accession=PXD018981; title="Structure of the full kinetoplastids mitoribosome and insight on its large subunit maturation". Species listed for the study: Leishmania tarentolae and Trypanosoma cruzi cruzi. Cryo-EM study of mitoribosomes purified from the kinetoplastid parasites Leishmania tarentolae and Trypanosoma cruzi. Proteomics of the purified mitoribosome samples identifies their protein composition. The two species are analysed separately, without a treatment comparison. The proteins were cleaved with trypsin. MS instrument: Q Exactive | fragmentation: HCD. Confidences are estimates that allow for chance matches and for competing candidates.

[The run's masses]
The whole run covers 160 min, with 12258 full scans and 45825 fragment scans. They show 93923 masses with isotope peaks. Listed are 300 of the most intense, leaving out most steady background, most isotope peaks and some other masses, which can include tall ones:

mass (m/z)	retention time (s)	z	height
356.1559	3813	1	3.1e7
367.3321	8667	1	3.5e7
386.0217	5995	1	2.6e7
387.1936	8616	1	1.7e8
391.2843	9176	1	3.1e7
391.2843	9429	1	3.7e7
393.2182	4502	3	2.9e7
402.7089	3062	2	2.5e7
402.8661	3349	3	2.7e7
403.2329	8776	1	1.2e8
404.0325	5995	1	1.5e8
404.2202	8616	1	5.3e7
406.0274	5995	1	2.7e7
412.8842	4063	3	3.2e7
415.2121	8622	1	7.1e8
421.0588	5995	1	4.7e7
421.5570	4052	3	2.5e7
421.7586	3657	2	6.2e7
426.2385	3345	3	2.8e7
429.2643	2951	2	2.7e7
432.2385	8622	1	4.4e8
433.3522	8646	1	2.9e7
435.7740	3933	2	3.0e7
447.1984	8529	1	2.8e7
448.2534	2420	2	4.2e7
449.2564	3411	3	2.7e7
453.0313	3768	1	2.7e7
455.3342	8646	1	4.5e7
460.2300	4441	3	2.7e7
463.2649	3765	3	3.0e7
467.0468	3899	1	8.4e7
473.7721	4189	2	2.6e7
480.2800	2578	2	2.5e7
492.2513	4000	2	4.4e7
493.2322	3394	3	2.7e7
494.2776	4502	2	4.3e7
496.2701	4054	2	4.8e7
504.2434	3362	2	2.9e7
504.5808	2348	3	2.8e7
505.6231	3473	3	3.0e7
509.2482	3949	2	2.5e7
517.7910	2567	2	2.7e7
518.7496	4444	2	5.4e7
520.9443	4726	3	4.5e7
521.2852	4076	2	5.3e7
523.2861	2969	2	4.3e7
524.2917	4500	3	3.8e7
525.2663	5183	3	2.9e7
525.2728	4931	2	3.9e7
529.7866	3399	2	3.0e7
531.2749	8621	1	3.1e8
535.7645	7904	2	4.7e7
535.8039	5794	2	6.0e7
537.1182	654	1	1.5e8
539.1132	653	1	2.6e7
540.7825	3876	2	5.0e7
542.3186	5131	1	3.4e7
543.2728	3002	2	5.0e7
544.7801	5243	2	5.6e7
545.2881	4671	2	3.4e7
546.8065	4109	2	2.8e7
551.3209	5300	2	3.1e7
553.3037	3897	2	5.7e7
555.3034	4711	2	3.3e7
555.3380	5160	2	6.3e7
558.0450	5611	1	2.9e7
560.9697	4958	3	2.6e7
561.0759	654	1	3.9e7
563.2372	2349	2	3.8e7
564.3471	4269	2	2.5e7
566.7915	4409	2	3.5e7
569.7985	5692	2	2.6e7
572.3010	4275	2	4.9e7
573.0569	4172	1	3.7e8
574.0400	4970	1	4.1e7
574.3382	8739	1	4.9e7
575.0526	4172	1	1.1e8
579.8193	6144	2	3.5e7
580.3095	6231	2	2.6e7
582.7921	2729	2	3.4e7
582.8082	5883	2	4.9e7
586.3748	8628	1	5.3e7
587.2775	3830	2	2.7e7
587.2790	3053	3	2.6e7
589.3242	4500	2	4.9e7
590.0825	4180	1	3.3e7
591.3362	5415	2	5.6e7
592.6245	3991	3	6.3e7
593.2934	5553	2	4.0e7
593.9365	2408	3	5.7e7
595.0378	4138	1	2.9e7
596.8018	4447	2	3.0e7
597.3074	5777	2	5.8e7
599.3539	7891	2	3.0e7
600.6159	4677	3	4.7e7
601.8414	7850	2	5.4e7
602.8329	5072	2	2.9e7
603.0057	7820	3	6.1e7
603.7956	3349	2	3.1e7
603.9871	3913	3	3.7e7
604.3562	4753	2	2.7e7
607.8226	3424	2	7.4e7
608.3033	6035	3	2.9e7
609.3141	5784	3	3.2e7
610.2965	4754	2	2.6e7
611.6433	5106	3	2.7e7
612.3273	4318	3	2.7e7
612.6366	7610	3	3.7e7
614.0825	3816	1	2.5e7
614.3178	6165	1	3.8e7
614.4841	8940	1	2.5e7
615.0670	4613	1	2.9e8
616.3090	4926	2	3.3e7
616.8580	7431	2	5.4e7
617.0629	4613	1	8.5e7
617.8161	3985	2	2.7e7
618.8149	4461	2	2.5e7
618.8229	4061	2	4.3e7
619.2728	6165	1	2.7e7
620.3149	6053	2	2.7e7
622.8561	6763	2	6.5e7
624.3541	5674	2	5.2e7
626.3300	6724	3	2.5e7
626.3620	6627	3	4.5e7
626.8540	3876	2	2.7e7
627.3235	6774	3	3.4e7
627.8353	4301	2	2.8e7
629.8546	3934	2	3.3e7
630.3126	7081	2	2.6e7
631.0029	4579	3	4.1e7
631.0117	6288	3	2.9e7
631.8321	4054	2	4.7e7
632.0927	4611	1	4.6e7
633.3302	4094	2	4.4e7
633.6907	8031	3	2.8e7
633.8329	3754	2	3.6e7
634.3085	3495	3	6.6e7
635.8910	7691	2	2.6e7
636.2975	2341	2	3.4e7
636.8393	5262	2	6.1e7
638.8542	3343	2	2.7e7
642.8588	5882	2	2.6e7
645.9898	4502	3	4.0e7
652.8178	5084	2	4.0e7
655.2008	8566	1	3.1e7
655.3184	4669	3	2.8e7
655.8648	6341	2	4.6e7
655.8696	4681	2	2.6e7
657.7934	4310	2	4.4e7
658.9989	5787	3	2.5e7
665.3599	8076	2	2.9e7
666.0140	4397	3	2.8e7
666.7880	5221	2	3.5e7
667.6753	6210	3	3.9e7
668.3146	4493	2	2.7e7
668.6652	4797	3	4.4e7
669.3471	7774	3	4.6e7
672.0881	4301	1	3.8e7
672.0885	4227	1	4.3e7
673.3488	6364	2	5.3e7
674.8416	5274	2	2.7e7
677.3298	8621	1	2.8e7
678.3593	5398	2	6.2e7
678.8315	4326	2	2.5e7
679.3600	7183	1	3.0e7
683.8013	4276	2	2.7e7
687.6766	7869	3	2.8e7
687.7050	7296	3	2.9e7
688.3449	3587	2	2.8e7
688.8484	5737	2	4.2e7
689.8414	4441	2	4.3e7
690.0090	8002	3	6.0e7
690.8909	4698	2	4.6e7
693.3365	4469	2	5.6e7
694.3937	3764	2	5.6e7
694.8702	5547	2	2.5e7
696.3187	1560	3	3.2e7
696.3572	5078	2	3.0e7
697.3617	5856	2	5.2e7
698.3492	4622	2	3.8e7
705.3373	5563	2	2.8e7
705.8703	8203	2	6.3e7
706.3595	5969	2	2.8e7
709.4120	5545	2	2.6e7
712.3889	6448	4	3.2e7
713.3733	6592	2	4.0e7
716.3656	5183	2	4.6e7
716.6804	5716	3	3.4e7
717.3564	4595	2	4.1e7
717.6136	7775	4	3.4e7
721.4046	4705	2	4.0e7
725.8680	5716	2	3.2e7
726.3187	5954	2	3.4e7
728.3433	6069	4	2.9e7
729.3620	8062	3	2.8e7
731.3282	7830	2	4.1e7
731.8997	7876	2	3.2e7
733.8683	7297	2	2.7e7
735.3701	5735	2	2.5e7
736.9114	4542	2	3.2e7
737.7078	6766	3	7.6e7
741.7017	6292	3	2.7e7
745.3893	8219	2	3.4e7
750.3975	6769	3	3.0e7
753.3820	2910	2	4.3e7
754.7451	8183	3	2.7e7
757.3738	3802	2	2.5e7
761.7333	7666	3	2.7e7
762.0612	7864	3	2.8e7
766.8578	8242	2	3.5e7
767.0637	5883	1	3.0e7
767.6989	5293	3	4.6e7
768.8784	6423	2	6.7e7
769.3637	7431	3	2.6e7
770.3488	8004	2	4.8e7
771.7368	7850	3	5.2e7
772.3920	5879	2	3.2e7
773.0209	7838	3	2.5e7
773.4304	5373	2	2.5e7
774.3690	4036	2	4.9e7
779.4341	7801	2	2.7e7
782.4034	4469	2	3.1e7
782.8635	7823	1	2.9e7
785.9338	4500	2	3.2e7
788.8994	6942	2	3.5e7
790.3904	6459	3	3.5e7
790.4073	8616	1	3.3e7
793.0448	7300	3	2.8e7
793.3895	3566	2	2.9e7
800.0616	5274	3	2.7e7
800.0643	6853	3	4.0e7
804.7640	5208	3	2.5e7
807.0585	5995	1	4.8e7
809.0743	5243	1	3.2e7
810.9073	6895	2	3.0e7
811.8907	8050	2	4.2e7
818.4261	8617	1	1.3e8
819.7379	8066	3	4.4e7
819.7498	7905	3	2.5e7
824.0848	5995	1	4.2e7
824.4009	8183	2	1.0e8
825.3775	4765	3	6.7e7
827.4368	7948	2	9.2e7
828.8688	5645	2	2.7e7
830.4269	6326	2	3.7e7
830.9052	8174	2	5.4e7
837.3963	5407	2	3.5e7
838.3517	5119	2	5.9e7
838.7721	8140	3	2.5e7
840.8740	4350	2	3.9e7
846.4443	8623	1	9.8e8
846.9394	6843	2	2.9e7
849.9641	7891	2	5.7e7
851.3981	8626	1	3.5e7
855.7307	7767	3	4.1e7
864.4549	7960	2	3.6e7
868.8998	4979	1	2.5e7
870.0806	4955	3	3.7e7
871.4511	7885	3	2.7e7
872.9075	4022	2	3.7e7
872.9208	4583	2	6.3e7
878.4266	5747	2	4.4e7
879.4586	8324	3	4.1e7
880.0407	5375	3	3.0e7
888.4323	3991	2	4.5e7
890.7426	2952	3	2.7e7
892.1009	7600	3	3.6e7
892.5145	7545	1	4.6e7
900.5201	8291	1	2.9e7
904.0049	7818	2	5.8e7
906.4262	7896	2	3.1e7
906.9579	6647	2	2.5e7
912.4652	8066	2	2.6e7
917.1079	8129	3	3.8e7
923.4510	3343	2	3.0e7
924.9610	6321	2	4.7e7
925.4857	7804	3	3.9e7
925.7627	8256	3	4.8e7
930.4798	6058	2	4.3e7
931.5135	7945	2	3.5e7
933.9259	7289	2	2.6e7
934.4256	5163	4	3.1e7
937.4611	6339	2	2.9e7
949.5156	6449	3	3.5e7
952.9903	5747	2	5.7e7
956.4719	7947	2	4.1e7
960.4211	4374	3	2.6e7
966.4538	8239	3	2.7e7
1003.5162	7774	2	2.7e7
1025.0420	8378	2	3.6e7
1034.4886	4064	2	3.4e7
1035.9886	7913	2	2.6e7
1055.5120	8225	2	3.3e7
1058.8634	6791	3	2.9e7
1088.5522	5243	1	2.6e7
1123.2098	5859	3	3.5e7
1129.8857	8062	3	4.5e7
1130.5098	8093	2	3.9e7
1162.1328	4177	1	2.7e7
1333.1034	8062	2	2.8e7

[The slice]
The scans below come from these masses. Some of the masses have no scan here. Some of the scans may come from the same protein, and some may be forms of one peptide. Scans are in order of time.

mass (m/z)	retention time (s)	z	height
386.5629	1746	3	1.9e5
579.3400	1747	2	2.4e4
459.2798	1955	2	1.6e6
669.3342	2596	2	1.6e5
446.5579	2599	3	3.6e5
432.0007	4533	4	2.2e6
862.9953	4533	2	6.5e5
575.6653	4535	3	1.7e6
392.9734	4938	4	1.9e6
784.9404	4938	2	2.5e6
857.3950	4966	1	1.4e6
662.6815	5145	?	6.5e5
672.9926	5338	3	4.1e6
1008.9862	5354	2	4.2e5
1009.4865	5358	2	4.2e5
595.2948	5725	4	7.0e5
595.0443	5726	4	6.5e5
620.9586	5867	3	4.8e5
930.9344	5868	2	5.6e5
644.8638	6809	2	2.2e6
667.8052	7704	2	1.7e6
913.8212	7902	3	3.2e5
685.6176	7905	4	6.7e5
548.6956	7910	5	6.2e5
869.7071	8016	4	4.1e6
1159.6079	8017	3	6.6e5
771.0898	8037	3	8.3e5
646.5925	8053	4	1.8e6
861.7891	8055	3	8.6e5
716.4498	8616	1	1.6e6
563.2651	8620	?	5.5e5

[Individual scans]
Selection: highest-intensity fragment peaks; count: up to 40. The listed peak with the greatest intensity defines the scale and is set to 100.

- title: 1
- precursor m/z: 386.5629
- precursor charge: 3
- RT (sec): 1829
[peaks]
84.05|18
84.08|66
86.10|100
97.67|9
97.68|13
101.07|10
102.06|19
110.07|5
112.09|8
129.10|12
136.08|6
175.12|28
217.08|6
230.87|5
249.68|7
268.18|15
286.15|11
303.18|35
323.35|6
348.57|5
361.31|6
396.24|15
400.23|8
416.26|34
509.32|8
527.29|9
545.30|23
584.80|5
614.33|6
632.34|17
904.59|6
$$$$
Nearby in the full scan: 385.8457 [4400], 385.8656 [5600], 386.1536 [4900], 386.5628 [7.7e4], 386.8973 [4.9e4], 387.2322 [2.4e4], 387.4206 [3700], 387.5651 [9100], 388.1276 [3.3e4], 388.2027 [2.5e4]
Proposed peptide: KRQLSELQR, 99%
Assigned peaks: y1 175.12, y2 303.18, y3 416.26, y4 545.30, y5 632.34, y2-NH3 286.15, y4-H2O 527.29, b2-NH3 268.18, b3-NH3 396.24, b4-NH3 509.32, internal SE 217.08, E-H2O immonium 84.05, K-NH3 immonium 84.08, L/I immonium 86.10, Q immonium 101.07, E immonium 102.06, R-NH3 immonium 112.09

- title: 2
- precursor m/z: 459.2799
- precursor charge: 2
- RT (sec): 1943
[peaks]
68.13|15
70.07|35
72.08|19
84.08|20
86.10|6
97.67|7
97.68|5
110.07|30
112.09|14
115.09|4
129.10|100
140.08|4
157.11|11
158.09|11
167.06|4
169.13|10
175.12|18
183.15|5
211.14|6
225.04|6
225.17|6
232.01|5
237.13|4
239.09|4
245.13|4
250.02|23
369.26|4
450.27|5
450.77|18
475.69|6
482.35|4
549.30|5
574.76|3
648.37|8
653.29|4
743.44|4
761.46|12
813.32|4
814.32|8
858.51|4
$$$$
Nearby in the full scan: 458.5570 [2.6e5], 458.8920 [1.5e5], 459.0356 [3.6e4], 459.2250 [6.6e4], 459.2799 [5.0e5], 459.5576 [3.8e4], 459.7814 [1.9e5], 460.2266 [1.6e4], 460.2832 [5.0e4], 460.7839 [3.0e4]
Proposed peptide: RLVLSSSR, 99%
Assigned peaks: y1 175.12, y5 549.30, y6 648.37, y7 761.46, b3 369.26, b4 482.35, b7 743.44, y1-H2O 157.11, y1-NH3 158.09, y2-NH3 245.13, p-H2O 2+ 450.27, p-NH3 2+ 450.77, V immonium 72.08, L/I immonium 86.10, R-NH3 immonium 112.09

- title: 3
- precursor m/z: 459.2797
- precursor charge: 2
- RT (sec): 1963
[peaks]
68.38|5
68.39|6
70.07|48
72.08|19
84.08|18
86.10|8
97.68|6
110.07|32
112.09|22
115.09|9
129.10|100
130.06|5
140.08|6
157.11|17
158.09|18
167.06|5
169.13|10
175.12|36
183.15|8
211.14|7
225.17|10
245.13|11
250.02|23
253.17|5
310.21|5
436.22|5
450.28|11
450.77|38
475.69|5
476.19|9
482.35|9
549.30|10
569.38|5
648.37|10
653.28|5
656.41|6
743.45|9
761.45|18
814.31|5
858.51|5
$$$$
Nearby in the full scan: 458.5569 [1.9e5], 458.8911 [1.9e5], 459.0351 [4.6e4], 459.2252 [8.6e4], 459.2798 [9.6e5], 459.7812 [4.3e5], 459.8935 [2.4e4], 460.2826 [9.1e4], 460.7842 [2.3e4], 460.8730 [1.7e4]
Same precursor as scan 2 and at about the same time. Recurring here: that scan's b4, b7, y1, y5, y6 and y7.
Proposed peptide: RLVLSSSR, 99%
Assigned peaks: y1 175.12, y4 436.22, y5 549.30, y6 648.37, y7 761.45, b4 482.35, b5 569.38, b6 656.41, b7 743.45, y1-H2O 157.11, y1-NH3 158.09, y2-NH3 245.13, b2-NH3 253.17, p-H2O 2+ 450.28, p-NH3 2+ 450.77, V immonium 72.08, L/I immonium 86.10, R-NH3 immonium 112.09

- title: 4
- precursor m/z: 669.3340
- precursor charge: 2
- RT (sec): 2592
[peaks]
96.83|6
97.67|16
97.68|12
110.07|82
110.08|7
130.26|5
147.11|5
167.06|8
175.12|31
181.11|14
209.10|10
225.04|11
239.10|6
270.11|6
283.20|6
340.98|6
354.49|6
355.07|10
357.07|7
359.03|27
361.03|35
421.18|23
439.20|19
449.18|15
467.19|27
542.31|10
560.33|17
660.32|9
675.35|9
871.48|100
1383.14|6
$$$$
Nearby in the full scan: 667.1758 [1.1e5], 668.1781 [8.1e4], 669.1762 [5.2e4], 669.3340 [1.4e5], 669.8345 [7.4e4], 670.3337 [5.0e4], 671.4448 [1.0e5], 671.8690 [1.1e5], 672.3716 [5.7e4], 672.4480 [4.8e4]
Proposed peptide: EEAHPVDWAKR, 90%
Assigned peaks: y1 175.12, y4 560.33, y5 675.35, y7 871.48, b4 467.19, b4-H2O 449.18, a4 439.20, p-H2O 2+ 660.32, internal AH-CO 181.11, internal AH 209.10, H immonium 110.07

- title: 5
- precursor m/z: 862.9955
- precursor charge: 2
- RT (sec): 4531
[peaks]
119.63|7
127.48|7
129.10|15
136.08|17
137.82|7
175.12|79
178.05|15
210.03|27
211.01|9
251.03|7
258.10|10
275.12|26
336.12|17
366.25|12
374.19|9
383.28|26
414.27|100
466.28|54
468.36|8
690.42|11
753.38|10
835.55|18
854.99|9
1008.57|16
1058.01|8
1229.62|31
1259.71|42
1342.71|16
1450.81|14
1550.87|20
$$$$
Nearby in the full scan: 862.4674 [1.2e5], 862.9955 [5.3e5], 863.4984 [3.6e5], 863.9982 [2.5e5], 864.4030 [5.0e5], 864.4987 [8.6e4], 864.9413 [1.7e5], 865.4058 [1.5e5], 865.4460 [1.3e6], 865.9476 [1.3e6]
Proposed peptide: LLRIPLEHTADYKR, 90%
Assigned peaks: y1 175.12, y3 466.28, y6 753.38, y10 1229.62, y11 1342.71, b3 383.28, b7 835.55, b11 1259.71, b13 1550.87, b3-NH3 366.25, Y immonium 136.08

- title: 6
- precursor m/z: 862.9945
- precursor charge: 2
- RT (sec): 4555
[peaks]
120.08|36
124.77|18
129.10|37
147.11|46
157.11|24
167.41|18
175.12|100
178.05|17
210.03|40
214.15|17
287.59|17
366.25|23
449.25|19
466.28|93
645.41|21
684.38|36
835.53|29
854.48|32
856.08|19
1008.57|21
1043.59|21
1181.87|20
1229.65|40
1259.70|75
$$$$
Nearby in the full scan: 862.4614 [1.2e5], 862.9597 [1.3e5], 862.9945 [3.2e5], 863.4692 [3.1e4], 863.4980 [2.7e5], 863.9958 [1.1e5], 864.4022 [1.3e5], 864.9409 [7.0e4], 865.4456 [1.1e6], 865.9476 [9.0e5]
Same precursor as scan 5 and at about the same time. The peaks in common include scan 5's b7, b11, y1, y3 and y10.
Proposed peptide: LLRIPLEHTADYKR, 90%
Assigned peaks: y1 175.12, y3 466.28, y10 1229.65, b7 835.53, b11 1259.70, y1-H2O 157.11, y3-NH3 449.25, b3-NH3 366.25, p-NH3 2+ 854.48

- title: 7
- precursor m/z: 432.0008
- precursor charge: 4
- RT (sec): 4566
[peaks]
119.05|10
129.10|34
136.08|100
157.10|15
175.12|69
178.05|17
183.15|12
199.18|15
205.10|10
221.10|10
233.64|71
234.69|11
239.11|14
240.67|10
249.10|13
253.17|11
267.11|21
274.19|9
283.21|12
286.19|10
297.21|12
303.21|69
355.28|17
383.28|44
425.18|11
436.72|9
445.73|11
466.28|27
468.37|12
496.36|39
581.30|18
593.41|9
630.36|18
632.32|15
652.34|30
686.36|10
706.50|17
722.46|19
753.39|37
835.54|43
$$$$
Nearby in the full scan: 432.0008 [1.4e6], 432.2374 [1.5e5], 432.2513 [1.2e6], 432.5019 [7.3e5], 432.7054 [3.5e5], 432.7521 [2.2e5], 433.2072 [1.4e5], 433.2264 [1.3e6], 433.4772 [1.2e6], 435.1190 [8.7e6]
Same neutral mass as scan 6, at another charge and at about the same time. Recurring here: scan 6's b7, y1 and y3.
Proposed peptide: LLRIPLEHTADYKR, 99%
Assigned peaks: y1 175.12, y2 303.21, y3 466.28, y3 2+ 233.64, y4 581.30, y5 652.34, y6 753.39, y7 2+ 445.73, b3 383.28, b4 496.36, b5 593.41, b5 2+ 297.21, b6 706.50, b7 835.54, b11 2+ 630.36, y2-NH3 286.19, y7-H2O 2+ 436.72, a2 199.18, a3 355.28, a4 468.37, internal HT-H2O 221.10, internal HT 239.11, internal EH-H2O 249.10, internal EH 267.11, internal HTAD 425.18, Y immonium 136.08

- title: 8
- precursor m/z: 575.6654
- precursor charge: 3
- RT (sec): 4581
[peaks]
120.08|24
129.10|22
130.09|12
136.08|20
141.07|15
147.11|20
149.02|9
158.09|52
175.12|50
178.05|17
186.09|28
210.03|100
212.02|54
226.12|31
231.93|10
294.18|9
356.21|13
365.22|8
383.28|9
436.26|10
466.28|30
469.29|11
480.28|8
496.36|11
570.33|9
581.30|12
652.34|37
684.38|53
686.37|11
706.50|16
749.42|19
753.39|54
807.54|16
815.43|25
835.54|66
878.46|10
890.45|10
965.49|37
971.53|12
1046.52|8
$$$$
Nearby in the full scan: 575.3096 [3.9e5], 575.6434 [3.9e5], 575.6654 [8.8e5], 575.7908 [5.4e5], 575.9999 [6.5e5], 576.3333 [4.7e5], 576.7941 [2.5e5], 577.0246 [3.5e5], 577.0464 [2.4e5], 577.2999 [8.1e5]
The same neutral mass as scan 6, in a different charge state and at about the same time. Shared peaks include scan 6's b7, y1 and y3.
Proposed peptide: LLRIPLEHTADYKR, 99%
Assigned peaks: y1 175.12, y3 466.28, y4 581.30, y5 652.34, y6 753.39, y7 890.45, b3 383.28, b4 496.36, b6 706.50, b7 835.54, y1-NH3 158.09, a7 807.54, Y immonium 136.08

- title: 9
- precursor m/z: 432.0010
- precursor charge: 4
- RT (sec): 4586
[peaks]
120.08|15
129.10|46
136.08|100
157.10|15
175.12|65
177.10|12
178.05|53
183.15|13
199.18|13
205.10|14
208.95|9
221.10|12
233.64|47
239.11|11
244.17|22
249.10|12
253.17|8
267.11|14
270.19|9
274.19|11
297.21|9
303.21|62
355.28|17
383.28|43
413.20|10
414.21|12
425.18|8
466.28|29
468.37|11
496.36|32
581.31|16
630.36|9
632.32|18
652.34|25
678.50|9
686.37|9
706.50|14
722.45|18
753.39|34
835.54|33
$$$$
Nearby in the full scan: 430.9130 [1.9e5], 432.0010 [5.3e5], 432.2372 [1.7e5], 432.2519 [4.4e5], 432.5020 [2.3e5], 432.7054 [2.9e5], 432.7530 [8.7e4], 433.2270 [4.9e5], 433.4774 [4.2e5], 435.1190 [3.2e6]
The same neutral mass as scan 6, in a different charge state. The peaks in common include that scan's b7, y1 and y3.
Proposed peptide: LLRIPLEHTADYKR, 98%
Assigned peaks: y1 175.12, y2 303.21, y3 466.28, y3 2+ 233.64, y4 581.31, y5 652.34, y6 753.39, b3 383.28, b4 496.36, b5 2+ 297.21, b6 706.50, b7 835.54, b11 2+ 630.36, a2 199.18, a3 355.28, a4 468.37, a6 678.50, internal HT-H2O 221.10, internal HT 239.11, internal EH-H2O 249.10, internal EH 267.11, internal LR 270.19, internal HTAD 425.18, Y immonium 136.08

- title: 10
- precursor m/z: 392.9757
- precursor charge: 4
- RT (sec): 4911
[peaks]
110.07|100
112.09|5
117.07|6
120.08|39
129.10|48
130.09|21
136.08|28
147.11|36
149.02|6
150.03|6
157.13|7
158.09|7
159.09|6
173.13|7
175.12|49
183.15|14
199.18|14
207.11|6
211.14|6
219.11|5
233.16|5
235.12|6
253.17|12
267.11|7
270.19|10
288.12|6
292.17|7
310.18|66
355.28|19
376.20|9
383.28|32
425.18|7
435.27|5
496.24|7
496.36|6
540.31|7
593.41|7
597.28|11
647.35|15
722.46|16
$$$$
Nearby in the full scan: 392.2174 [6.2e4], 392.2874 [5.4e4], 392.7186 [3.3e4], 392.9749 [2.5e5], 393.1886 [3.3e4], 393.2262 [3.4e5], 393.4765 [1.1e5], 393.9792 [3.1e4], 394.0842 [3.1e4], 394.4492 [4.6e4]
Against scan 7, this peptide measures about 156.10 Da lighter. Shared peaks include scan 7's b3, b4 and b5. Shifted by that mass: that scan's y2 to 147.11 (y1 here), y3 to 310.18 (y2 here), y5 to 496.24 (y4 here), y6 to 597.28 (y5 here).
Proposed peptide: LLRIPLEHTADYK, 98%
Assigned peaks: y1 147.11, y2 310.18, y4 496.24, y5 597.28, b3 383.28, b4 496.36, b5 593.41, y1-H2O 129.10, y1-NH3 130.09, y2-H2O 292.17, a2 199.18, a3 355.28, internal IP-CO 183.15, internal IP 211.14, internal EH 267.11, internal LR 270.19, internal TAD 288.12, internal HTAD 425.18, H immonium 110.07, R-NH3 immonium 112.09, Y immonium 136.08

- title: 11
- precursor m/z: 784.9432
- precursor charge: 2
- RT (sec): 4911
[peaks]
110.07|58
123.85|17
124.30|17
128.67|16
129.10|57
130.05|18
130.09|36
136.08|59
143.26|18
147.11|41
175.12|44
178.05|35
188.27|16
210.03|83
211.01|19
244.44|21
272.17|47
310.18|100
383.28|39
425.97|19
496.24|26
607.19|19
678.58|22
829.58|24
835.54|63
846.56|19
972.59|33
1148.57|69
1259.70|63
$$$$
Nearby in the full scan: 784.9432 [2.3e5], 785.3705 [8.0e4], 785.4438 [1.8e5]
The same neutral mass as scan 10, at another charge and at about the same time. Recurring here: scan 10's b3, y1, y2 and y4.
Proposed peptide: LLRIPLEHTADYK, 99%
Assigned peaks: y1 147.11, y2 310.18, y4 496.24, b3 383.28, b7 835.54, b8 972.59, b11 1259.70, y1-H2O 129.10, y1-NH3 130.09, H immonium 110.07, Y immonium 136.08

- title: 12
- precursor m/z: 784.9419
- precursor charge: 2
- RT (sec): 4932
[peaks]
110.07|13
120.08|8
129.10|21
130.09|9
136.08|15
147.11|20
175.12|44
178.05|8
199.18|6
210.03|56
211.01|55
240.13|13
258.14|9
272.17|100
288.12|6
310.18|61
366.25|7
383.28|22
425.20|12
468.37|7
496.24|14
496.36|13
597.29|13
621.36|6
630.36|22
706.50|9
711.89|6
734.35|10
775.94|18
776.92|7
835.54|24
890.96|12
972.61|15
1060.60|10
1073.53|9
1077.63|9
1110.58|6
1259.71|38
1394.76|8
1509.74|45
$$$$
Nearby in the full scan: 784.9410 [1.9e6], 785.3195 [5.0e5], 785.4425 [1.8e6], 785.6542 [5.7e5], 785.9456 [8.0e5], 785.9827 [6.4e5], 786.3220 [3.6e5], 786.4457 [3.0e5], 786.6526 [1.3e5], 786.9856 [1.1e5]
The same precursor as scan 11 and at about the same time. Shared peaks include scan 11's b3, b7, b8, b11, y1, y2 and y4.
Proposed peptide: LLRIPLEHTADYK, 99%
Assigned peaks: y1 147.11, y2 310.18, y3 425.20, y4 496.24, y5 597.29, y6 734.35, y9 1073.53, b3 383.28, b4 496.36, b6 706.50, b7 835.54, b8 972.61, b11 1259.71, b11 2+ 630.36, b12 2+ 711.89, y1-H2O 129.10, y1-NH3 130.09, b3-NH3 366.25, b11-H2O 2+ 621.36, a2 199.18, a4 468.37, p-H2O 2+ 775.94, internal TAD 288.12, H immonium 110.07, Y immonium 136.08

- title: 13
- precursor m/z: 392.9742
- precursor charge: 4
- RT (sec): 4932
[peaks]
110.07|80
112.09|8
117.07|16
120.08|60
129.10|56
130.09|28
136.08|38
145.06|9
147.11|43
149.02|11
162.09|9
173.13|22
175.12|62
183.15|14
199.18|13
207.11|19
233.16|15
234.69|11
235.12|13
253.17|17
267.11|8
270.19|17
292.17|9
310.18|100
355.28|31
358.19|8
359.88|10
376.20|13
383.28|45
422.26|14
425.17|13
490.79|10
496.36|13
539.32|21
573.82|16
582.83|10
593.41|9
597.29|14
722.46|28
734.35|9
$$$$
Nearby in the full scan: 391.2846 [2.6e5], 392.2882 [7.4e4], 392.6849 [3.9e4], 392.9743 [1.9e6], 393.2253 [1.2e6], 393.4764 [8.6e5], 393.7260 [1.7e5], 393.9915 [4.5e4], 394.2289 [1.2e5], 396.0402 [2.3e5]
The same neutral mass as scan 12, in a different charge state and at about the same time. Shared peaks include scan 12's b3, b4, y1, y2, y5 and y6.
Proposed peptide: LLRIPLEHTADYK, 98%
Assigned peaks: y1 147.11, y2 310.18, y5 597.29, y6 734.35, b3 383.28, b4 496.36, b5 593.41, y1-H2O 129.10, y1-NH3 130.09, y2-H2O 292.17, a2 199.18, a3 355.28, internal EH 267.11, internal LR 270.19, H immonium 110.07, R-NH3 immonium 112.09, Y immonium 136.08

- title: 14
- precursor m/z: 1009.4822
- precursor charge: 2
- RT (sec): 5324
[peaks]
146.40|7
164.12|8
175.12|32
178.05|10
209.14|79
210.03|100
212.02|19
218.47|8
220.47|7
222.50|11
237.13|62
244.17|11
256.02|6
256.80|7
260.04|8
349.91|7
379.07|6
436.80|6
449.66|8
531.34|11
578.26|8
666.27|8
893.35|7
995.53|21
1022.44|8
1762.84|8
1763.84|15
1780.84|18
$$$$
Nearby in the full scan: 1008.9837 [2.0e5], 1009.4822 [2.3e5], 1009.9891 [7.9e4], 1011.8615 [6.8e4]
Proposed peptide: HVPEDESLDAYTESLRR at M+1, 80%
Assigned peaks: y1 175.12, y4 531.34, y8 995.53, y15 1780.84, b2 237.13, b5 578.26, b9 1022.44, y15-H2O 1762.84, a2 209.14, y15-H2O 13C 1763.84

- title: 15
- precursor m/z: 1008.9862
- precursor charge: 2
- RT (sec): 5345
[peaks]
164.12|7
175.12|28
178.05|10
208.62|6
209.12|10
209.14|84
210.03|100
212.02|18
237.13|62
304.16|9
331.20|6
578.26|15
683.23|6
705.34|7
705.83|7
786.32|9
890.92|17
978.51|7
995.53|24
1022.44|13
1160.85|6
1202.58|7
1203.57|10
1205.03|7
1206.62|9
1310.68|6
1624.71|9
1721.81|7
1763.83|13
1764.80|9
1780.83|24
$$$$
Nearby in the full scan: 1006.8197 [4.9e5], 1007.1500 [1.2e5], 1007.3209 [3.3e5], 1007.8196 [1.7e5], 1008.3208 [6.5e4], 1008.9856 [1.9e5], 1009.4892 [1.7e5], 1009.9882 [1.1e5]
Proposed peptide: HVPEDESLDAYTESLRR, 90%
Assigned peaks: y1 175.12, y8 995.53, y11 1310.68, y15 1780.83, y15 2+ 890.92, b2 237.13, b5 578.26, b9 1022.44, y8-NH3 978.51, y10-NH3 1206.62, y15-NH3 1763.83, a2 209.14

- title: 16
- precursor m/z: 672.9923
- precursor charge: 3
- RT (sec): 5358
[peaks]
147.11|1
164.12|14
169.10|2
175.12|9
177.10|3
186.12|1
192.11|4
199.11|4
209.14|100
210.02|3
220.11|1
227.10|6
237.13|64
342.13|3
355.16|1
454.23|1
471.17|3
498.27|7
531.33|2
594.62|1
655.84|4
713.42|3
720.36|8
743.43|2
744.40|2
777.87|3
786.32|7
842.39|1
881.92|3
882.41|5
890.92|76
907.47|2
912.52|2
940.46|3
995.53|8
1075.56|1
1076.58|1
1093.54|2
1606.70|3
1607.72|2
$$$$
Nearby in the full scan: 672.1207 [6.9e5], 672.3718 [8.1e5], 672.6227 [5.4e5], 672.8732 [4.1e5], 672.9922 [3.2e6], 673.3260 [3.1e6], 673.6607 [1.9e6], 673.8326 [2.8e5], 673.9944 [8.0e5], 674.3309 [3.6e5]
Same neutral mass as scan 15, in a different charge state and at about the same time. Recurring here: that scan's b2, y1, y8 and y15 2+.
Proposed peptide: HVPEDESLDAYTESLRR, 99%
Assigned peaks: y1 175.12, y4 531.33, y8 995.53, y8 2+ 498.27, y11 2+ 655.84, y12 2+ 720.36, y13 2+ 777.87, y14 2+ 842.39, y15 2+ 890.92, y16 2+ 940.46, b2 237.13, y6-NH3 744.40, y7-NH3 907.47, y9-NH3 1093.54, y15-H2O 2+ 881.92, y15-NH3 2+ 882.41, a2 209.14, internal PE-CO 199.11, internal PE 227.10, internal PED 342.13, internal PEDE 471.17

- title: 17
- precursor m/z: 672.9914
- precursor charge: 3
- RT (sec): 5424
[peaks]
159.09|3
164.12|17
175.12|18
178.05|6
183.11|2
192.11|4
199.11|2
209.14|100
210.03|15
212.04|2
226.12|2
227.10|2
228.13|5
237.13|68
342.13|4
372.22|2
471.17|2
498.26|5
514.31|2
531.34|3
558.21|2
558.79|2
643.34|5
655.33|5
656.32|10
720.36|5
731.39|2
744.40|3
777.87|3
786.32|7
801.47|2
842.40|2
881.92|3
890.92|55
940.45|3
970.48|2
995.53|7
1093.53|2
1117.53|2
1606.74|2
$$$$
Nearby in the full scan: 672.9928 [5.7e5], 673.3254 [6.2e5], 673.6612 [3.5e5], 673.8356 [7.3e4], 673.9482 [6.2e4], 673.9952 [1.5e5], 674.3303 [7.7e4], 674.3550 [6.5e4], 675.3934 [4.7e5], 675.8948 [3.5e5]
Same precursor as scan 16. Shared peaks include that scan's y4, y8, y8 2+, y12 2+, y13 2+, y14 2+, y15 2+ and y16 2+.
Proposed peptide: HVPEDESLDAYTESLRR, 99%
Assigned peaks: y1 175.12, y4 531.34, y8 995.53, y8 2+ 498.26, y12 2+ 720.36, y13 2+ 777.87, y14 2+ 842.40, y15 2+ 890.92, y16 2+ 940.45, b2 237.13, y4-NH3 514.31, y6-NH3 744.40, y9-NH3 1093.53, y15-H2O 2+ 881.92, a2 209.14, internal PE-CO 199.11, internal PE 227.10, internal PED 342.13, internal PEDE 471.17, internal PEDES 558.21

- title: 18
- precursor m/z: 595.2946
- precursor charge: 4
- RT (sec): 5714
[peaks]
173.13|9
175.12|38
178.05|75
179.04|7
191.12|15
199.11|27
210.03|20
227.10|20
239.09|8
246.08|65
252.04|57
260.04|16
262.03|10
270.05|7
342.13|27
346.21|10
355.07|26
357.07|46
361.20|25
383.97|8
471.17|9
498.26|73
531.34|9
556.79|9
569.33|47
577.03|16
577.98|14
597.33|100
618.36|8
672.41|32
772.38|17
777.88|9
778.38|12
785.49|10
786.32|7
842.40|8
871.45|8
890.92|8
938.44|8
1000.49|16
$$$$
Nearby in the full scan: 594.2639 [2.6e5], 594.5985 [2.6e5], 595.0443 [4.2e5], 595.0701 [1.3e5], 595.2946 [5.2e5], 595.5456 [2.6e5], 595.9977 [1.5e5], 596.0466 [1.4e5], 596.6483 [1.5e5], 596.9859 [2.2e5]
Proposed peptide: GFRHVPEDESLDAYTESLRR at M+1, 90%
Assigned peaks: y1 175.12, y4 531.34, y13 2+ 777.88, y14 2+ 842.40, y15 2+ 890.92, b3 361.20, b4 498.26, b5 597.33, b8 938.44, a5 569.33, internal PED 342.13, internal PEDE 471.17, y13 2+ 13C 778.38

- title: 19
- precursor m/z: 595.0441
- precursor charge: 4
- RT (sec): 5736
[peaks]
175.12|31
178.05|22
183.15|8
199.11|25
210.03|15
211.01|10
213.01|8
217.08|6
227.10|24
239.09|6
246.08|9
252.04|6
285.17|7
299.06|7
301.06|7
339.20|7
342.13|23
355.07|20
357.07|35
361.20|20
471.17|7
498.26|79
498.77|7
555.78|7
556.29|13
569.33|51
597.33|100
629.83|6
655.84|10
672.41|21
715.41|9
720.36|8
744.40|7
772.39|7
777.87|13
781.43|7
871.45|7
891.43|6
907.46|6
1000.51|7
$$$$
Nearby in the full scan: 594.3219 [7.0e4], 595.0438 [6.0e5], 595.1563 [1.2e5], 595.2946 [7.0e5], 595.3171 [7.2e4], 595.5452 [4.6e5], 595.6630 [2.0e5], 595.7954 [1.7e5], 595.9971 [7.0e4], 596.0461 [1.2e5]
Compared with scan 16, this peptide measures about 360.19 Da heavier. Recurring here: scan 16's y1, y11 2+, y12 2+ and y13 2+. Shifted by that mass: scan 16's b2 to 597.33 (b5 here).
Proposed peptide: GFRHVPEDESLDAYTESLRR, 90%
Assigned peaks: y1 175.12, y9 2+ 555.78, y11 2+ 655.84, y12 2+ 720.36, y13 2+ 777.87, b3 361.20, b4 498.26, b5 597.33, y6-NH3 744.40, y7-NH3 907.46, a5 569.33, internal PE-CO 199.11, internal ES 217.08, internal PE 227.10, internal PED 342.13, internal PEDE 471.17

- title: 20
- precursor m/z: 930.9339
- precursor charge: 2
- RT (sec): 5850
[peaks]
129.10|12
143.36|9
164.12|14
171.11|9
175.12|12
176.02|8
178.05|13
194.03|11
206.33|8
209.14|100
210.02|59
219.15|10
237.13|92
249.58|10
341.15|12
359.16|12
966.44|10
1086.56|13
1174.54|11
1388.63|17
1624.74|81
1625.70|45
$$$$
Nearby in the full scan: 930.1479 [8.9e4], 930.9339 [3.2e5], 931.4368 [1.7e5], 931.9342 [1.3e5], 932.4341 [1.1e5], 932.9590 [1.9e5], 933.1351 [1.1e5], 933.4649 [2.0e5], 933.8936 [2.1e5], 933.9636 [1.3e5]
Relative to scan 15, the neutral mass is about 156.10 Da lighter. Shared peaks include that scan's b2 and y1. Shifted by that mass: that scan's y15 to 1624.74 (y14 here).
Proposed peptide: HVPEDESLDAYTESLR, 60%
Assigned peaks: y1 175.12, y14 1624.74, b2 237.13, a2 209.14

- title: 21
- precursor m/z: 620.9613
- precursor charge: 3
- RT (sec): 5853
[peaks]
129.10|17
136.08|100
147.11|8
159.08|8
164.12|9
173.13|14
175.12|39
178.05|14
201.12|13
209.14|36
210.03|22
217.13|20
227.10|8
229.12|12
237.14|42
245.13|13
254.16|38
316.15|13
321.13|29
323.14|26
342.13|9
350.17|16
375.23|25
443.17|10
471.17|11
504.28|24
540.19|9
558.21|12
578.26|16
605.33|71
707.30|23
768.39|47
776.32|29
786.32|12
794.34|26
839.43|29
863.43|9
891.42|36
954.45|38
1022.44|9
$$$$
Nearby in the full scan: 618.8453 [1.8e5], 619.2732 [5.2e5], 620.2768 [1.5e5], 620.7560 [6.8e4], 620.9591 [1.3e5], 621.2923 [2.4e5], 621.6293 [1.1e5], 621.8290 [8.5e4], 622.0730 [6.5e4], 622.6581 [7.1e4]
Compared with scan 17, this peptide measures about 156.09 Da lighter. Shared peaks include that scan's b2 and y1. Moved by the same mass: scan 17's y8 to 839.43 (y7 here).
Proposed peptide: HVPEDESLDAYTESLR, 99%
Assigned peaks: y1 175.12, y3 375.23, y4 504.28, y5 605.33, y6 768.39, y7 839.43, y8 954.45, b2 237.14, b5 578.26, b6 707.30, b7 794.34, b9 1022.44, b7-H2O 776.32, a2 209.14, internal SL-CO 173.13, internal SL 201.12, internal PE 227.10, internal LD 229.12, internal SLD 316.15, internal PED 342.13, internal PEDES 558.21, Y immonium 136.08

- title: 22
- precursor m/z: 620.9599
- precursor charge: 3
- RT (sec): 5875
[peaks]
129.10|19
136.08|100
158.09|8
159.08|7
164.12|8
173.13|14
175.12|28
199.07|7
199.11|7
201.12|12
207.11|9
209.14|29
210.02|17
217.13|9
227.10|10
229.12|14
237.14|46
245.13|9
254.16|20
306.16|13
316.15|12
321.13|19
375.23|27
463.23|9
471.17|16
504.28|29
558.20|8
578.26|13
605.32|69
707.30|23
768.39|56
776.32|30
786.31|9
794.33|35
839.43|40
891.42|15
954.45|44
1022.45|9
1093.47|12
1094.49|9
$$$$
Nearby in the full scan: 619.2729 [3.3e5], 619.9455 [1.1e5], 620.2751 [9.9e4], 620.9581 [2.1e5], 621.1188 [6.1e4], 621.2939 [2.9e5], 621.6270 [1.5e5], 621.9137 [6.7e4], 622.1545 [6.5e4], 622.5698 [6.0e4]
Same precursor as scan 21 and at about the same time. Shared peaks include that scan's b9, y1, y3, y4, y5, y6, y7 and y8.
Proposed peptide: HVPEDESLDAYTESLR, 99%
Assigned peaks: y1 175.12, y3 375.23, y4 504.28, y5 605.32, y6 768.39, y7 839.43, y8 954.45, b2 237.14, b4 463.23, b5 578.26, b6 707.30, b7 794.33, b9 1022.45, y1-NH3 158.09, b7-H2O 776.32, a2 209.14, internal SL-CO 173.13, internal PE-CO 199.11, internal SL 201.12, internal PE 227.10, internal LD 229.12, internal SLD 316.15, internal PEDE 471.17, internal PEDES 558.20, Y immonium 136.08

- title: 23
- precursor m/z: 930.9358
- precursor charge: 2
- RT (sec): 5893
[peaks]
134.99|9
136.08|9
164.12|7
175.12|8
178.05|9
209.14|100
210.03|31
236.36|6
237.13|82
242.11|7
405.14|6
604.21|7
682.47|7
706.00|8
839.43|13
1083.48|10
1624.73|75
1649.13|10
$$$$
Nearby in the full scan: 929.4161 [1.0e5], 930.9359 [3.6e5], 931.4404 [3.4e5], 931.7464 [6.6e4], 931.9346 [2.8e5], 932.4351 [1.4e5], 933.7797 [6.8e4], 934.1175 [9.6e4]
The same neutral mass as scan 22, at another charge and at about the same time. The peaks in common include that scan's b2, y1 and y7.
Proposed peptide: HVPEDESLDAYTESLR, 60%
Assigned peaks: y1 175.12, y7 839.43, y14 1624.73, b2 237.13, a2 209.14, Y immonium 136.08

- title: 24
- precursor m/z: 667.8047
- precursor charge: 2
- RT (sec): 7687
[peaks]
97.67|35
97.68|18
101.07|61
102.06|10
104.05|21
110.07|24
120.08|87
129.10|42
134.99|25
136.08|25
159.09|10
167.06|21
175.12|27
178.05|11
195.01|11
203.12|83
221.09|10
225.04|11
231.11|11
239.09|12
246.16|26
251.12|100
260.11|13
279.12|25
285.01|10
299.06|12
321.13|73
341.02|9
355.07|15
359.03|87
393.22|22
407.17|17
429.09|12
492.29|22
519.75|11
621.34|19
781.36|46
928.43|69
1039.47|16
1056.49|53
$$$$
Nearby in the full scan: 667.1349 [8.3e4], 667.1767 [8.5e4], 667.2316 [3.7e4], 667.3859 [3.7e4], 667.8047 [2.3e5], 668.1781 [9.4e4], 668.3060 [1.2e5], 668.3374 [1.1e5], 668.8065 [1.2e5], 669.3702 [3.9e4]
Proposed peptide: FMQFC(cam)EVFAR, 99%
Assigned peaks: y1 175.12, y2 246.16, y3 393.22, y4 492.29, y5 621.34, y6 781.36, y7 928.43, y8 1056.49, b2 279.12, b3 407.17, y8-NH3 1039.47, y8-H2O 2+ 519.75, a2 251.12, internal MQ 260.11, Q immonium 101.07, E immonium 102.06, M immonium 104.05, F immonium 120.08

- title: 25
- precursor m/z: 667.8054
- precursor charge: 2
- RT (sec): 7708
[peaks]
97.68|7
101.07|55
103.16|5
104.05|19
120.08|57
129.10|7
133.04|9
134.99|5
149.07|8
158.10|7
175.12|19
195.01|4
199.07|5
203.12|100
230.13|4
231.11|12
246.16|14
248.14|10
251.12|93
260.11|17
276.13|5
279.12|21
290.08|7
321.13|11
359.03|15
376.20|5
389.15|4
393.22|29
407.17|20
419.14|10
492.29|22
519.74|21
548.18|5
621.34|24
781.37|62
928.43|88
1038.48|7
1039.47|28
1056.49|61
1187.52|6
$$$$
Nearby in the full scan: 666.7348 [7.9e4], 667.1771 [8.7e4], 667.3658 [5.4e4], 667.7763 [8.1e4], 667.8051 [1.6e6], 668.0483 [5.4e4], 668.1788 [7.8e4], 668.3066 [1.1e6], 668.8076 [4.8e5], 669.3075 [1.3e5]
Same precursor as scan 24 and at about the same time. The peaks in common include that scan's y1, y2, y3, y4, y5, y6, y7 and y8.
Proposed peptide: FMQFC(cam)EVFAR, 99%
Assigned peaks: y1 175.12, y2 246.16, y3 393.22, y4 492.29, y5 621.34, y6 781.37, y7 928.43, y8 1056.49, y9 1187.52, b2 279.12, b3 407.17, y3-NH3 376.20, y8-H2O 1038.48, y8-NH3 1039.47, y8-H2O 2+ 519.74, a2 251.12, internal QF-CO 248.14, internal MQ 260.11, internal QF 276.13, internal C(cam)E 290.08, internal C(cam)EV 389.15, Q immonium 101.07, M immonium 104.05, F immonium 120.08, C(cam) immonium 133.04

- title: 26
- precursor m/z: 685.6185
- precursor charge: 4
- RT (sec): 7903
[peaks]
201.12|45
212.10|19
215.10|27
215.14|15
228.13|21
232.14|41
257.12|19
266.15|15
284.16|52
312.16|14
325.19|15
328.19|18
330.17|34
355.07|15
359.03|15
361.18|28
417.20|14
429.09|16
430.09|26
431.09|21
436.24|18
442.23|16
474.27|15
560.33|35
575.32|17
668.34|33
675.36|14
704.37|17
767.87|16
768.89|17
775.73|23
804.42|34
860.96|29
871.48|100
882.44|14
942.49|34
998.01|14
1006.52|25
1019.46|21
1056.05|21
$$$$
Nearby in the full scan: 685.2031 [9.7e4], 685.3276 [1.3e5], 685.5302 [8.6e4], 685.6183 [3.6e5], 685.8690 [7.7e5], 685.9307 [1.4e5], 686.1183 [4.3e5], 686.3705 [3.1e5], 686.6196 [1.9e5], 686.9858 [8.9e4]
Compared with scan 4, this peptide measures about 1401.79 Da heavier. Shared peaks include scan 4's y4, y5 and y7.
Proposed peptide: LSTLDVVQYLAAKEEAHPVDWAKR, 90%
Assigned peaks: y4 560.33, y5 675.36, y7 871.48, y7 2+ 436.24, y13 2+ 768.89, y14 2+ 804.42, y15 2+ 860.96, y16 2+ 942.49, y17 2+ 1006.52, y18 2+ 1056.05, y18 3+ 704.37, y20 3+ 775.73, b2 201.12, y17-NH3 2+ 998.01, b3-H2O 284.16, internal DV 215.10, internal TL 215.14, internal VQ 228.13, internal PVD 312.16, internal LDV 328.19, internal TLD 330.17, internal STLD 417.20

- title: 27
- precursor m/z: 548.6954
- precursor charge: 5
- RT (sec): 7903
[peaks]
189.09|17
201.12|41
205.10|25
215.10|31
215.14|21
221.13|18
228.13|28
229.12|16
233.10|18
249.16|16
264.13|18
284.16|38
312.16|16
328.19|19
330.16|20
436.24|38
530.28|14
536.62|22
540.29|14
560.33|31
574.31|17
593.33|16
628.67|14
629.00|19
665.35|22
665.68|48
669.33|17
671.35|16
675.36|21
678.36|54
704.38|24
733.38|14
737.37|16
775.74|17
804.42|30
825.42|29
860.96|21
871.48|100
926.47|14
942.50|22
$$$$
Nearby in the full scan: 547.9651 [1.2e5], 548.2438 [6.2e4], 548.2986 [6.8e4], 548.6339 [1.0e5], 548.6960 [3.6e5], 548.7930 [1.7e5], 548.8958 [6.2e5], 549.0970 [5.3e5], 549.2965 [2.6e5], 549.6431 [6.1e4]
Same neutral mass as scan 26, in a different charge state and at about the same time. Shared peaks include scan 26's y5, y7, y7 2+, y14 2+, y15 2+, y16 2+, y18 3+ and y20 3+.
Proposed peptide: LSTLDVVQYLAAKEEAHPVDWAKR, 99%
Assigned peaks: y4 560.33, y5 675.36, y7 871.48, y7 2+ 436.24, y9 2+ 540.29, y11 2+ 669.33, y12 2+ 733.38, y14 2+ 804.42, y14 3+ 536.62, y15 2+ 860.96, y15 3+ 574.31, y16 2+ 942.50, y16 3+ 628.67, y17 3+ 671.35, y18 3+ 704.38, y20 3+ 775.74, b2 201.12, b5 530.28, b3-H2O 284.16, b17-NH3 2+ 926.47, internal ST 189.09, internal DV 215.10, internal TL 215.14, internal VQ 228.13, internal LD 229.12, internal PVD 312.16, internal LDV 328.19, internal TLD 330.16, y16 3+ 13C 629.00

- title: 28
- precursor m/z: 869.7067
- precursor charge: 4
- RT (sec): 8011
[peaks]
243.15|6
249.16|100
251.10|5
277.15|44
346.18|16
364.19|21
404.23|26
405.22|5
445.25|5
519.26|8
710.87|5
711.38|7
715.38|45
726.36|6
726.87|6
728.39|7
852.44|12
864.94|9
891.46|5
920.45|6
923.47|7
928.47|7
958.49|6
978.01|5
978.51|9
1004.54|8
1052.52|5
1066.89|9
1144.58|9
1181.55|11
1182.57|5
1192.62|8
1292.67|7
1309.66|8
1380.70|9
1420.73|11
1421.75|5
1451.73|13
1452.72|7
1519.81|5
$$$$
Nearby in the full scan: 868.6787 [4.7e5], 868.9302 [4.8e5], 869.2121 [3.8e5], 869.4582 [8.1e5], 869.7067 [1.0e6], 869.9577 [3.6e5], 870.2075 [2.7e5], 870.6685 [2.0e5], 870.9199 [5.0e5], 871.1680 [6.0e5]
Proposed peptide: LYSVDANKLSTLDVVQYLAAKEEAHPVDWAK at M+2, 99%
Assigned peaks: y3 404.23, y4 519.26, y6 715.38, y7 852.44, y8 923.47, y9 1052.52, y10 1181.55, y11 1309.66, y12 1380.70, y13 1451.73, y13 2+ 726.36, y16 2+ 928.47, y17 2+ 978.01, b2 277.15, b3 364.19, b8 891.46, b9 1004.54, b11 1192.62, b13 1420.73, b13 2+ 710.87, b14 1519.81, b3-H2O 346.18, b4-H2O 445.25, a2 249.16, p-NH3 4+ 864.94, internal NK 243.15, internal YS 251.10, internal AHPV 405.22, b13 2+ 13C 711.38, y17 2+ 13C 978.51

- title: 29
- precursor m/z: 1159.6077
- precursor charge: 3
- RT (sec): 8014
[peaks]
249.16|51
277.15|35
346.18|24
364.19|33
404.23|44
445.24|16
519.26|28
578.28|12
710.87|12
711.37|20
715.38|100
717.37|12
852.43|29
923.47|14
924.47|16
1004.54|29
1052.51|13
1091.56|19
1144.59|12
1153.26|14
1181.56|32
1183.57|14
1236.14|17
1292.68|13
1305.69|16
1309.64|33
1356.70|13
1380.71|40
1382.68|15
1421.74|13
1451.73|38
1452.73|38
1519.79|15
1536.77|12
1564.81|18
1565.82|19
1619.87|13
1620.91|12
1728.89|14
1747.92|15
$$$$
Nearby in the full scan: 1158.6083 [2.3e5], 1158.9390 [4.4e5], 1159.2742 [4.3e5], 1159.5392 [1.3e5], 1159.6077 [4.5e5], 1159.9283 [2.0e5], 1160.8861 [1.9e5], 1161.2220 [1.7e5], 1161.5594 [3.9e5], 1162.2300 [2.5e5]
Proposed peptide: LYSVDANKLSTLDVVQYLAAKEEAHPVDWAK at M+3, 90%; or LYSVDANKLSTLDVVQ(deam)YLAAKEEAHPVDWAK at M+2, 10%
Assigned peaks for the first candidate: y3 404.23, y4 519.26, y6 715.38, y7 852.43, y8 923.47, y9 1052.51, y10 1181.56, y11 1309.64, y12 1380.71, y13 1451.73, y14 1564.81, b2 277.15, b3 364.19, b5 578.28, b9 1004.54, b10 1091.56, b12 1305.69, b13 2+ 710.87, b14 1519.79, y13-H2O 2+ 717.37, b3-H2O 346.18, b4-H2O 445.24, b16-H2O 1728.89, a2 249.16, b13 2+ 13C 711.37, y8 13C 924.47, y13 13C 1452.73, y14 13C 1565.82

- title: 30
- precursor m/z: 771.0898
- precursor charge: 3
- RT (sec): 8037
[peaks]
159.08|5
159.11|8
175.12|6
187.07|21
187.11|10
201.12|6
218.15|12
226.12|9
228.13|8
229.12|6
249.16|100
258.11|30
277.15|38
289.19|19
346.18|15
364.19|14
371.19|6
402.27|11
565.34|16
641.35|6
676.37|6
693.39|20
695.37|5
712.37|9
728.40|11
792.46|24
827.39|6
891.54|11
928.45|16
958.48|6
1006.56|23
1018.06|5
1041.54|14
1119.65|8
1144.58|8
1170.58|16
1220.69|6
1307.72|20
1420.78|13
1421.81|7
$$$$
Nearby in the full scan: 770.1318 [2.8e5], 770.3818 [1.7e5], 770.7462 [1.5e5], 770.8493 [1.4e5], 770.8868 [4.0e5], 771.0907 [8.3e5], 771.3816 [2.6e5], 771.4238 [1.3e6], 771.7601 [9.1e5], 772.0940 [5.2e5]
Proposed peptide: LYSVDANKLSTLDVVQYLAAK, 99%
Assigned peaks: y2 218.15, y3 289.19, y4 402.27, y5 565.34, y6 693.39, y7 792.46, y8 891.54, y9 1006.56, y10 1119.65, y11 1220.69, y12 1307.72, y19 2+ 1018.06, b2 277.15, b3 364.19, y2-NH3 201.12, y6-NH3 676.37, b3-H2O 346.18, a2 249.16, internal DA-CO 159.08, internal SV-CO 159.11, internal DA 187.07, internal SV 187.11, internal VQ 228.13, internal LD 229.12

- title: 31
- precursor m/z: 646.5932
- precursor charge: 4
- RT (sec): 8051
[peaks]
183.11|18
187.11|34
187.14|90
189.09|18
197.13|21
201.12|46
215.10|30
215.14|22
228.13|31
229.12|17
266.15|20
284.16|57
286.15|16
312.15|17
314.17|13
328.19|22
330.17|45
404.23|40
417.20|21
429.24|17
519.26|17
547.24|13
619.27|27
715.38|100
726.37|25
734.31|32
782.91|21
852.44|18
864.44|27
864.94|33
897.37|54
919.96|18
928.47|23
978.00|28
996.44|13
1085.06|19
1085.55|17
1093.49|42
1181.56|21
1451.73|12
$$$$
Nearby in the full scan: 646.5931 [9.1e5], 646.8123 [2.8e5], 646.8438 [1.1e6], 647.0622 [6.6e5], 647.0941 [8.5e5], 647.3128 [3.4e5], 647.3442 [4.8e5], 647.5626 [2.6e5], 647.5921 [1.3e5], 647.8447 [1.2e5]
Relative to scan 27, this peptide measures about 156.10 Da lighter. Recurring here: scan 27's b2. Moved by the same mass, divided by the ion's charge: scan 27's y4 to 404.23 (y3 here), y5 to 519.26 (y4 here), y7 to 715.38 (y6 here), y14 2+ to 726.37 (y13 2+ here), y15 2+ to 782.91 (y14 2+ here).
Proposed peptide: LSTLDVVQYLAAKEEAHPVDWAK, 99%
Assigned peaks: y3 404.23, y4 519.26, y6 715.38, y7 852.44, y10 1181.56, y13 1451.73, y13 2+ 726.37, y14 2+ 782.91, y15 2+ 864.44, y16 2+ 928.47, y17 2+ 978.00, y19 2+ 1085.06, b2 201.12, y16-NH3 2+ 919.96, b2-H2O 183.11, b3-H2O 284.16, internal DV-CO 187.11, internal TL-CO 187.14, internal ST 189.09, internal PV 197.13, internal DV 215.10, internal TL 215.14, internal VQ 228.13, internal LD 229.12, internal PVD 312.15, internal DVV 314.17, internal LDV 328.19, internal TLD 330.17, internal STLD 417.20, internal TLDV 429.24, y15 2+ 13C 864.94
Looks chimeric with: REPKDWAFNVFTPVYDFC(cam)HR/4 at m/z 646.81, with b2 286.15, y4 619.27, y5 734.31, y6 897.37, y7 996.44, y8 1093.49

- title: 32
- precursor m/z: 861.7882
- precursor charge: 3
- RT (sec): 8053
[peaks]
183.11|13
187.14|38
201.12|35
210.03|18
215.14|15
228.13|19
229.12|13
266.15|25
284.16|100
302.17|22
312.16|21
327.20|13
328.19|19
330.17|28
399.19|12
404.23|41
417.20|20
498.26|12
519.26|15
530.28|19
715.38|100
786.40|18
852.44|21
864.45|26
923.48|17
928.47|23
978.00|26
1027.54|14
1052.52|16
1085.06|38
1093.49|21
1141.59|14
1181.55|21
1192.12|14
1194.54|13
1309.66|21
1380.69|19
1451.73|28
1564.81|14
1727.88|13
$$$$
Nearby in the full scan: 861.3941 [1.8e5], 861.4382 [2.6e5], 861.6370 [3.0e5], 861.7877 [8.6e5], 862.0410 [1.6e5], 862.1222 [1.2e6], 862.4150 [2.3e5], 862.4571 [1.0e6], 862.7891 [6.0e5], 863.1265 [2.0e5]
The same neutral mass as scan 31, in a different charge state and at about the same time. Shared peaks include scan 31's y6, y7, y10, y13, y15 2+, y16 2+, y17 2+ and y19 2+.
Proposed peptide: LSTLDVVQYLAAKEEAHPVDWAK, 99%
Assigned peaks: y3 404.23, y4 519.26, y6 715.38, y7 852.44, y8 923.48, y9 1052.52, y10 1181.55, y11 1309.66, y12 1380.69, y13 1451.73, y14 1564.81, y15 1727.88, y15 2+ 864.45, y16 2+ 928.47, y17 2+ 978.00, y18 2+ 1027.54, y19 2+ 1085.06, y20 2+ 1141.59, y21 2+ 1192.12, b2 201.12, b3 302.17, b5 530.28, b2-H2O 183.11, b3-H2O 284.16, internal TL-CO 187.14, internal TL 215.14, internal VQ 228.13, internal LD 229.12, internal PVD 312.16, internal VVQ 327.20, internal LDV 328.19, internal TLD 330.17, internal STLD 417.20

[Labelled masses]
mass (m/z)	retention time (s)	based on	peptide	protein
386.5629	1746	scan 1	KRQLSELQR	Kinteoplast poly(A) polymerase complex 1 subunit (A0A640KPE5)
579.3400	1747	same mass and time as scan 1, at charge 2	KRQLSELQR	Kinteoplast poly(A) polymerase complex 1 subunit (A0A640KPE5)
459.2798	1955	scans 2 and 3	RLVLSSSR	Kinteoplast poly(A) polymerase complex 1 subunit (A0A640KPE5)
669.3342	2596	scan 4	EEAHPVDWAKR	Kinteoplast poly(A) polymerase complex 1 subunit (A0A640KPE5)
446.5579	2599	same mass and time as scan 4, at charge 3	EEAHPVDWAKR	Kinteoplast poly(A) polymerase complex 1 subunit (A0A640KPE5)
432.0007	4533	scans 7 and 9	LLRIPLEHTADYKR	Kinteoplast poly(A) polymerase complex 1 subunit (A0A640KPE5)
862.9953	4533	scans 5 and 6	LLRIPLEHTADYKR	Kinteoplast poly(A) polymerase complex 1 subunit (A0A640KPE5)
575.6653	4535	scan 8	LLRIPLEHTADYKR	Kinteoplast poly(A) polymerase complex 1 subunit (A0A640KPE5)
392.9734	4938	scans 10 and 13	LLRIPLEHTADYK	Kinteoplast poly(A) polymerase complex 1 subunit (A0A640KPE5)
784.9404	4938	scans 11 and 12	LLRIPLEHTADYK	Kinteoplast poly(A) polymerase complex 1 subunit (A0A640KPE5)
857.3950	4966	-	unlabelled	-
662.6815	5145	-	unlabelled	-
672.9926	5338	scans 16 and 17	HVPEDESLDAYTESLRR	Kinteoplast poly(A) polymerase complex 1 subunit (A0A640KPE5)
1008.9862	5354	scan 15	HVPEDESLDAYTESLRR	Kinteoplast poly(A) polymerase complex 1 subunit (A0A640KPE5)
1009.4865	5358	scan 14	HVPEDESLDAYTESLRR at M+1 (uncertain)	Kinteoplast poly(A) polymerase complex 1 subunit (A0A640KPE5), if the peptide is right
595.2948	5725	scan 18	GFRHVPEDESLDAYTESLRR at M+1	Kinteoplast poly(A) polymerase complex 1 subunit (A0A640KPE5)
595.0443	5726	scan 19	GFRHVPEDESLDAYTESLRR	Kinteoplast poly(A) polymerase complex 1 subunit (A0A640KPE5)
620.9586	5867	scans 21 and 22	HVPEDESLDAYTESLR	Kinteoplast poly(A) polymerase complex 1 subunit (A0A640KPE5)
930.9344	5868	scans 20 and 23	HVPEDESLDAYTESLR (uncertain)	Kinteoplast poly(A) polymerase complex 1 subunit (A0A640KPE5), if the peptide is right
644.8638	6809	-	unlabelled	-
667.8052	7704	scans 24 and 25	FMQFC(cam)EVFAR	Kinteoplast poly(A) polymerase complex 1 subunit (A0A640KPE5)
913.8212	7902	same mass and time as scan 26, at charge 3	LSTLDVVQYLAAKEEAHPVDWAKR	Kinteoplast poly(A) polymerase complex 1 subunit (A0A640KPE5)
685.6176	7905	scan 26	LSTLDVVQYLAAKEEAHPVDWAKR	Kinteoplast poly(A) polymerase complex 1 subunit (A0A640KPE5)
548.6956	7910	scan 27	LSTLDVVQYLAAKEEAHPVDWAKR	Kinteoplast poly(A) polymerase complex 1 subunit (A0A640KPE5)
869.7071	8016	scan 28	LYSVDANKLSTLDVVQYLAAKEEAHPVDWAK at M+2	Kinteoplast poly(A) polymerase complex 1 subunit (A0A640KPE5)
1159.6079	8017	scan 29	LYSVDANKLSTLDVVQYLAAKEEAHPVDWAK at M+3	Kinteoplast poly(A) polymerase complex 1 subunit (A0A640KPE5)
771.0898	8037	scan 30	LYSVDANKLSTLDVVQYLAAK	Kinteoplast poly(A) polymerase complex 1 subunit (A0A640KPE5)
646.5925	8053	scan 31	LSTLDVVQYLAAKEEAHPVDWAK	Kinteoplast poly(A) polymerase complex 1 subunit (A0A640KPE5)
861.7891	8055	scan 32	LSTLDVVQYLAAKEEAHPVDWAK	Kinteoplast poly(A) polymerase complex 1 subunit (A0A640KPE5)
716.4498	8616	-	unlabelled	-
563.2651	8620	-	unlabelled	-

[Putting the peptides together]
- Scans 1, 2, 3, 4, 5, 6, 7, 8, 9, 10, 11, 12, 13, 15, 16, 17, 18, 19, 21, 22, 24, 25, 26, 27, 28, 29, 30, 31 and 32: 13 peptides of Kinteoplast poly(A) polymerase complex 1 subunit (LtaPh_3228700, A0A640KPE5). These scans cover residues 266-274, 277-284, 373-382, 388-439 and 444-457 of its 838 residues. Scans 14, 20 and 23 may belong here too.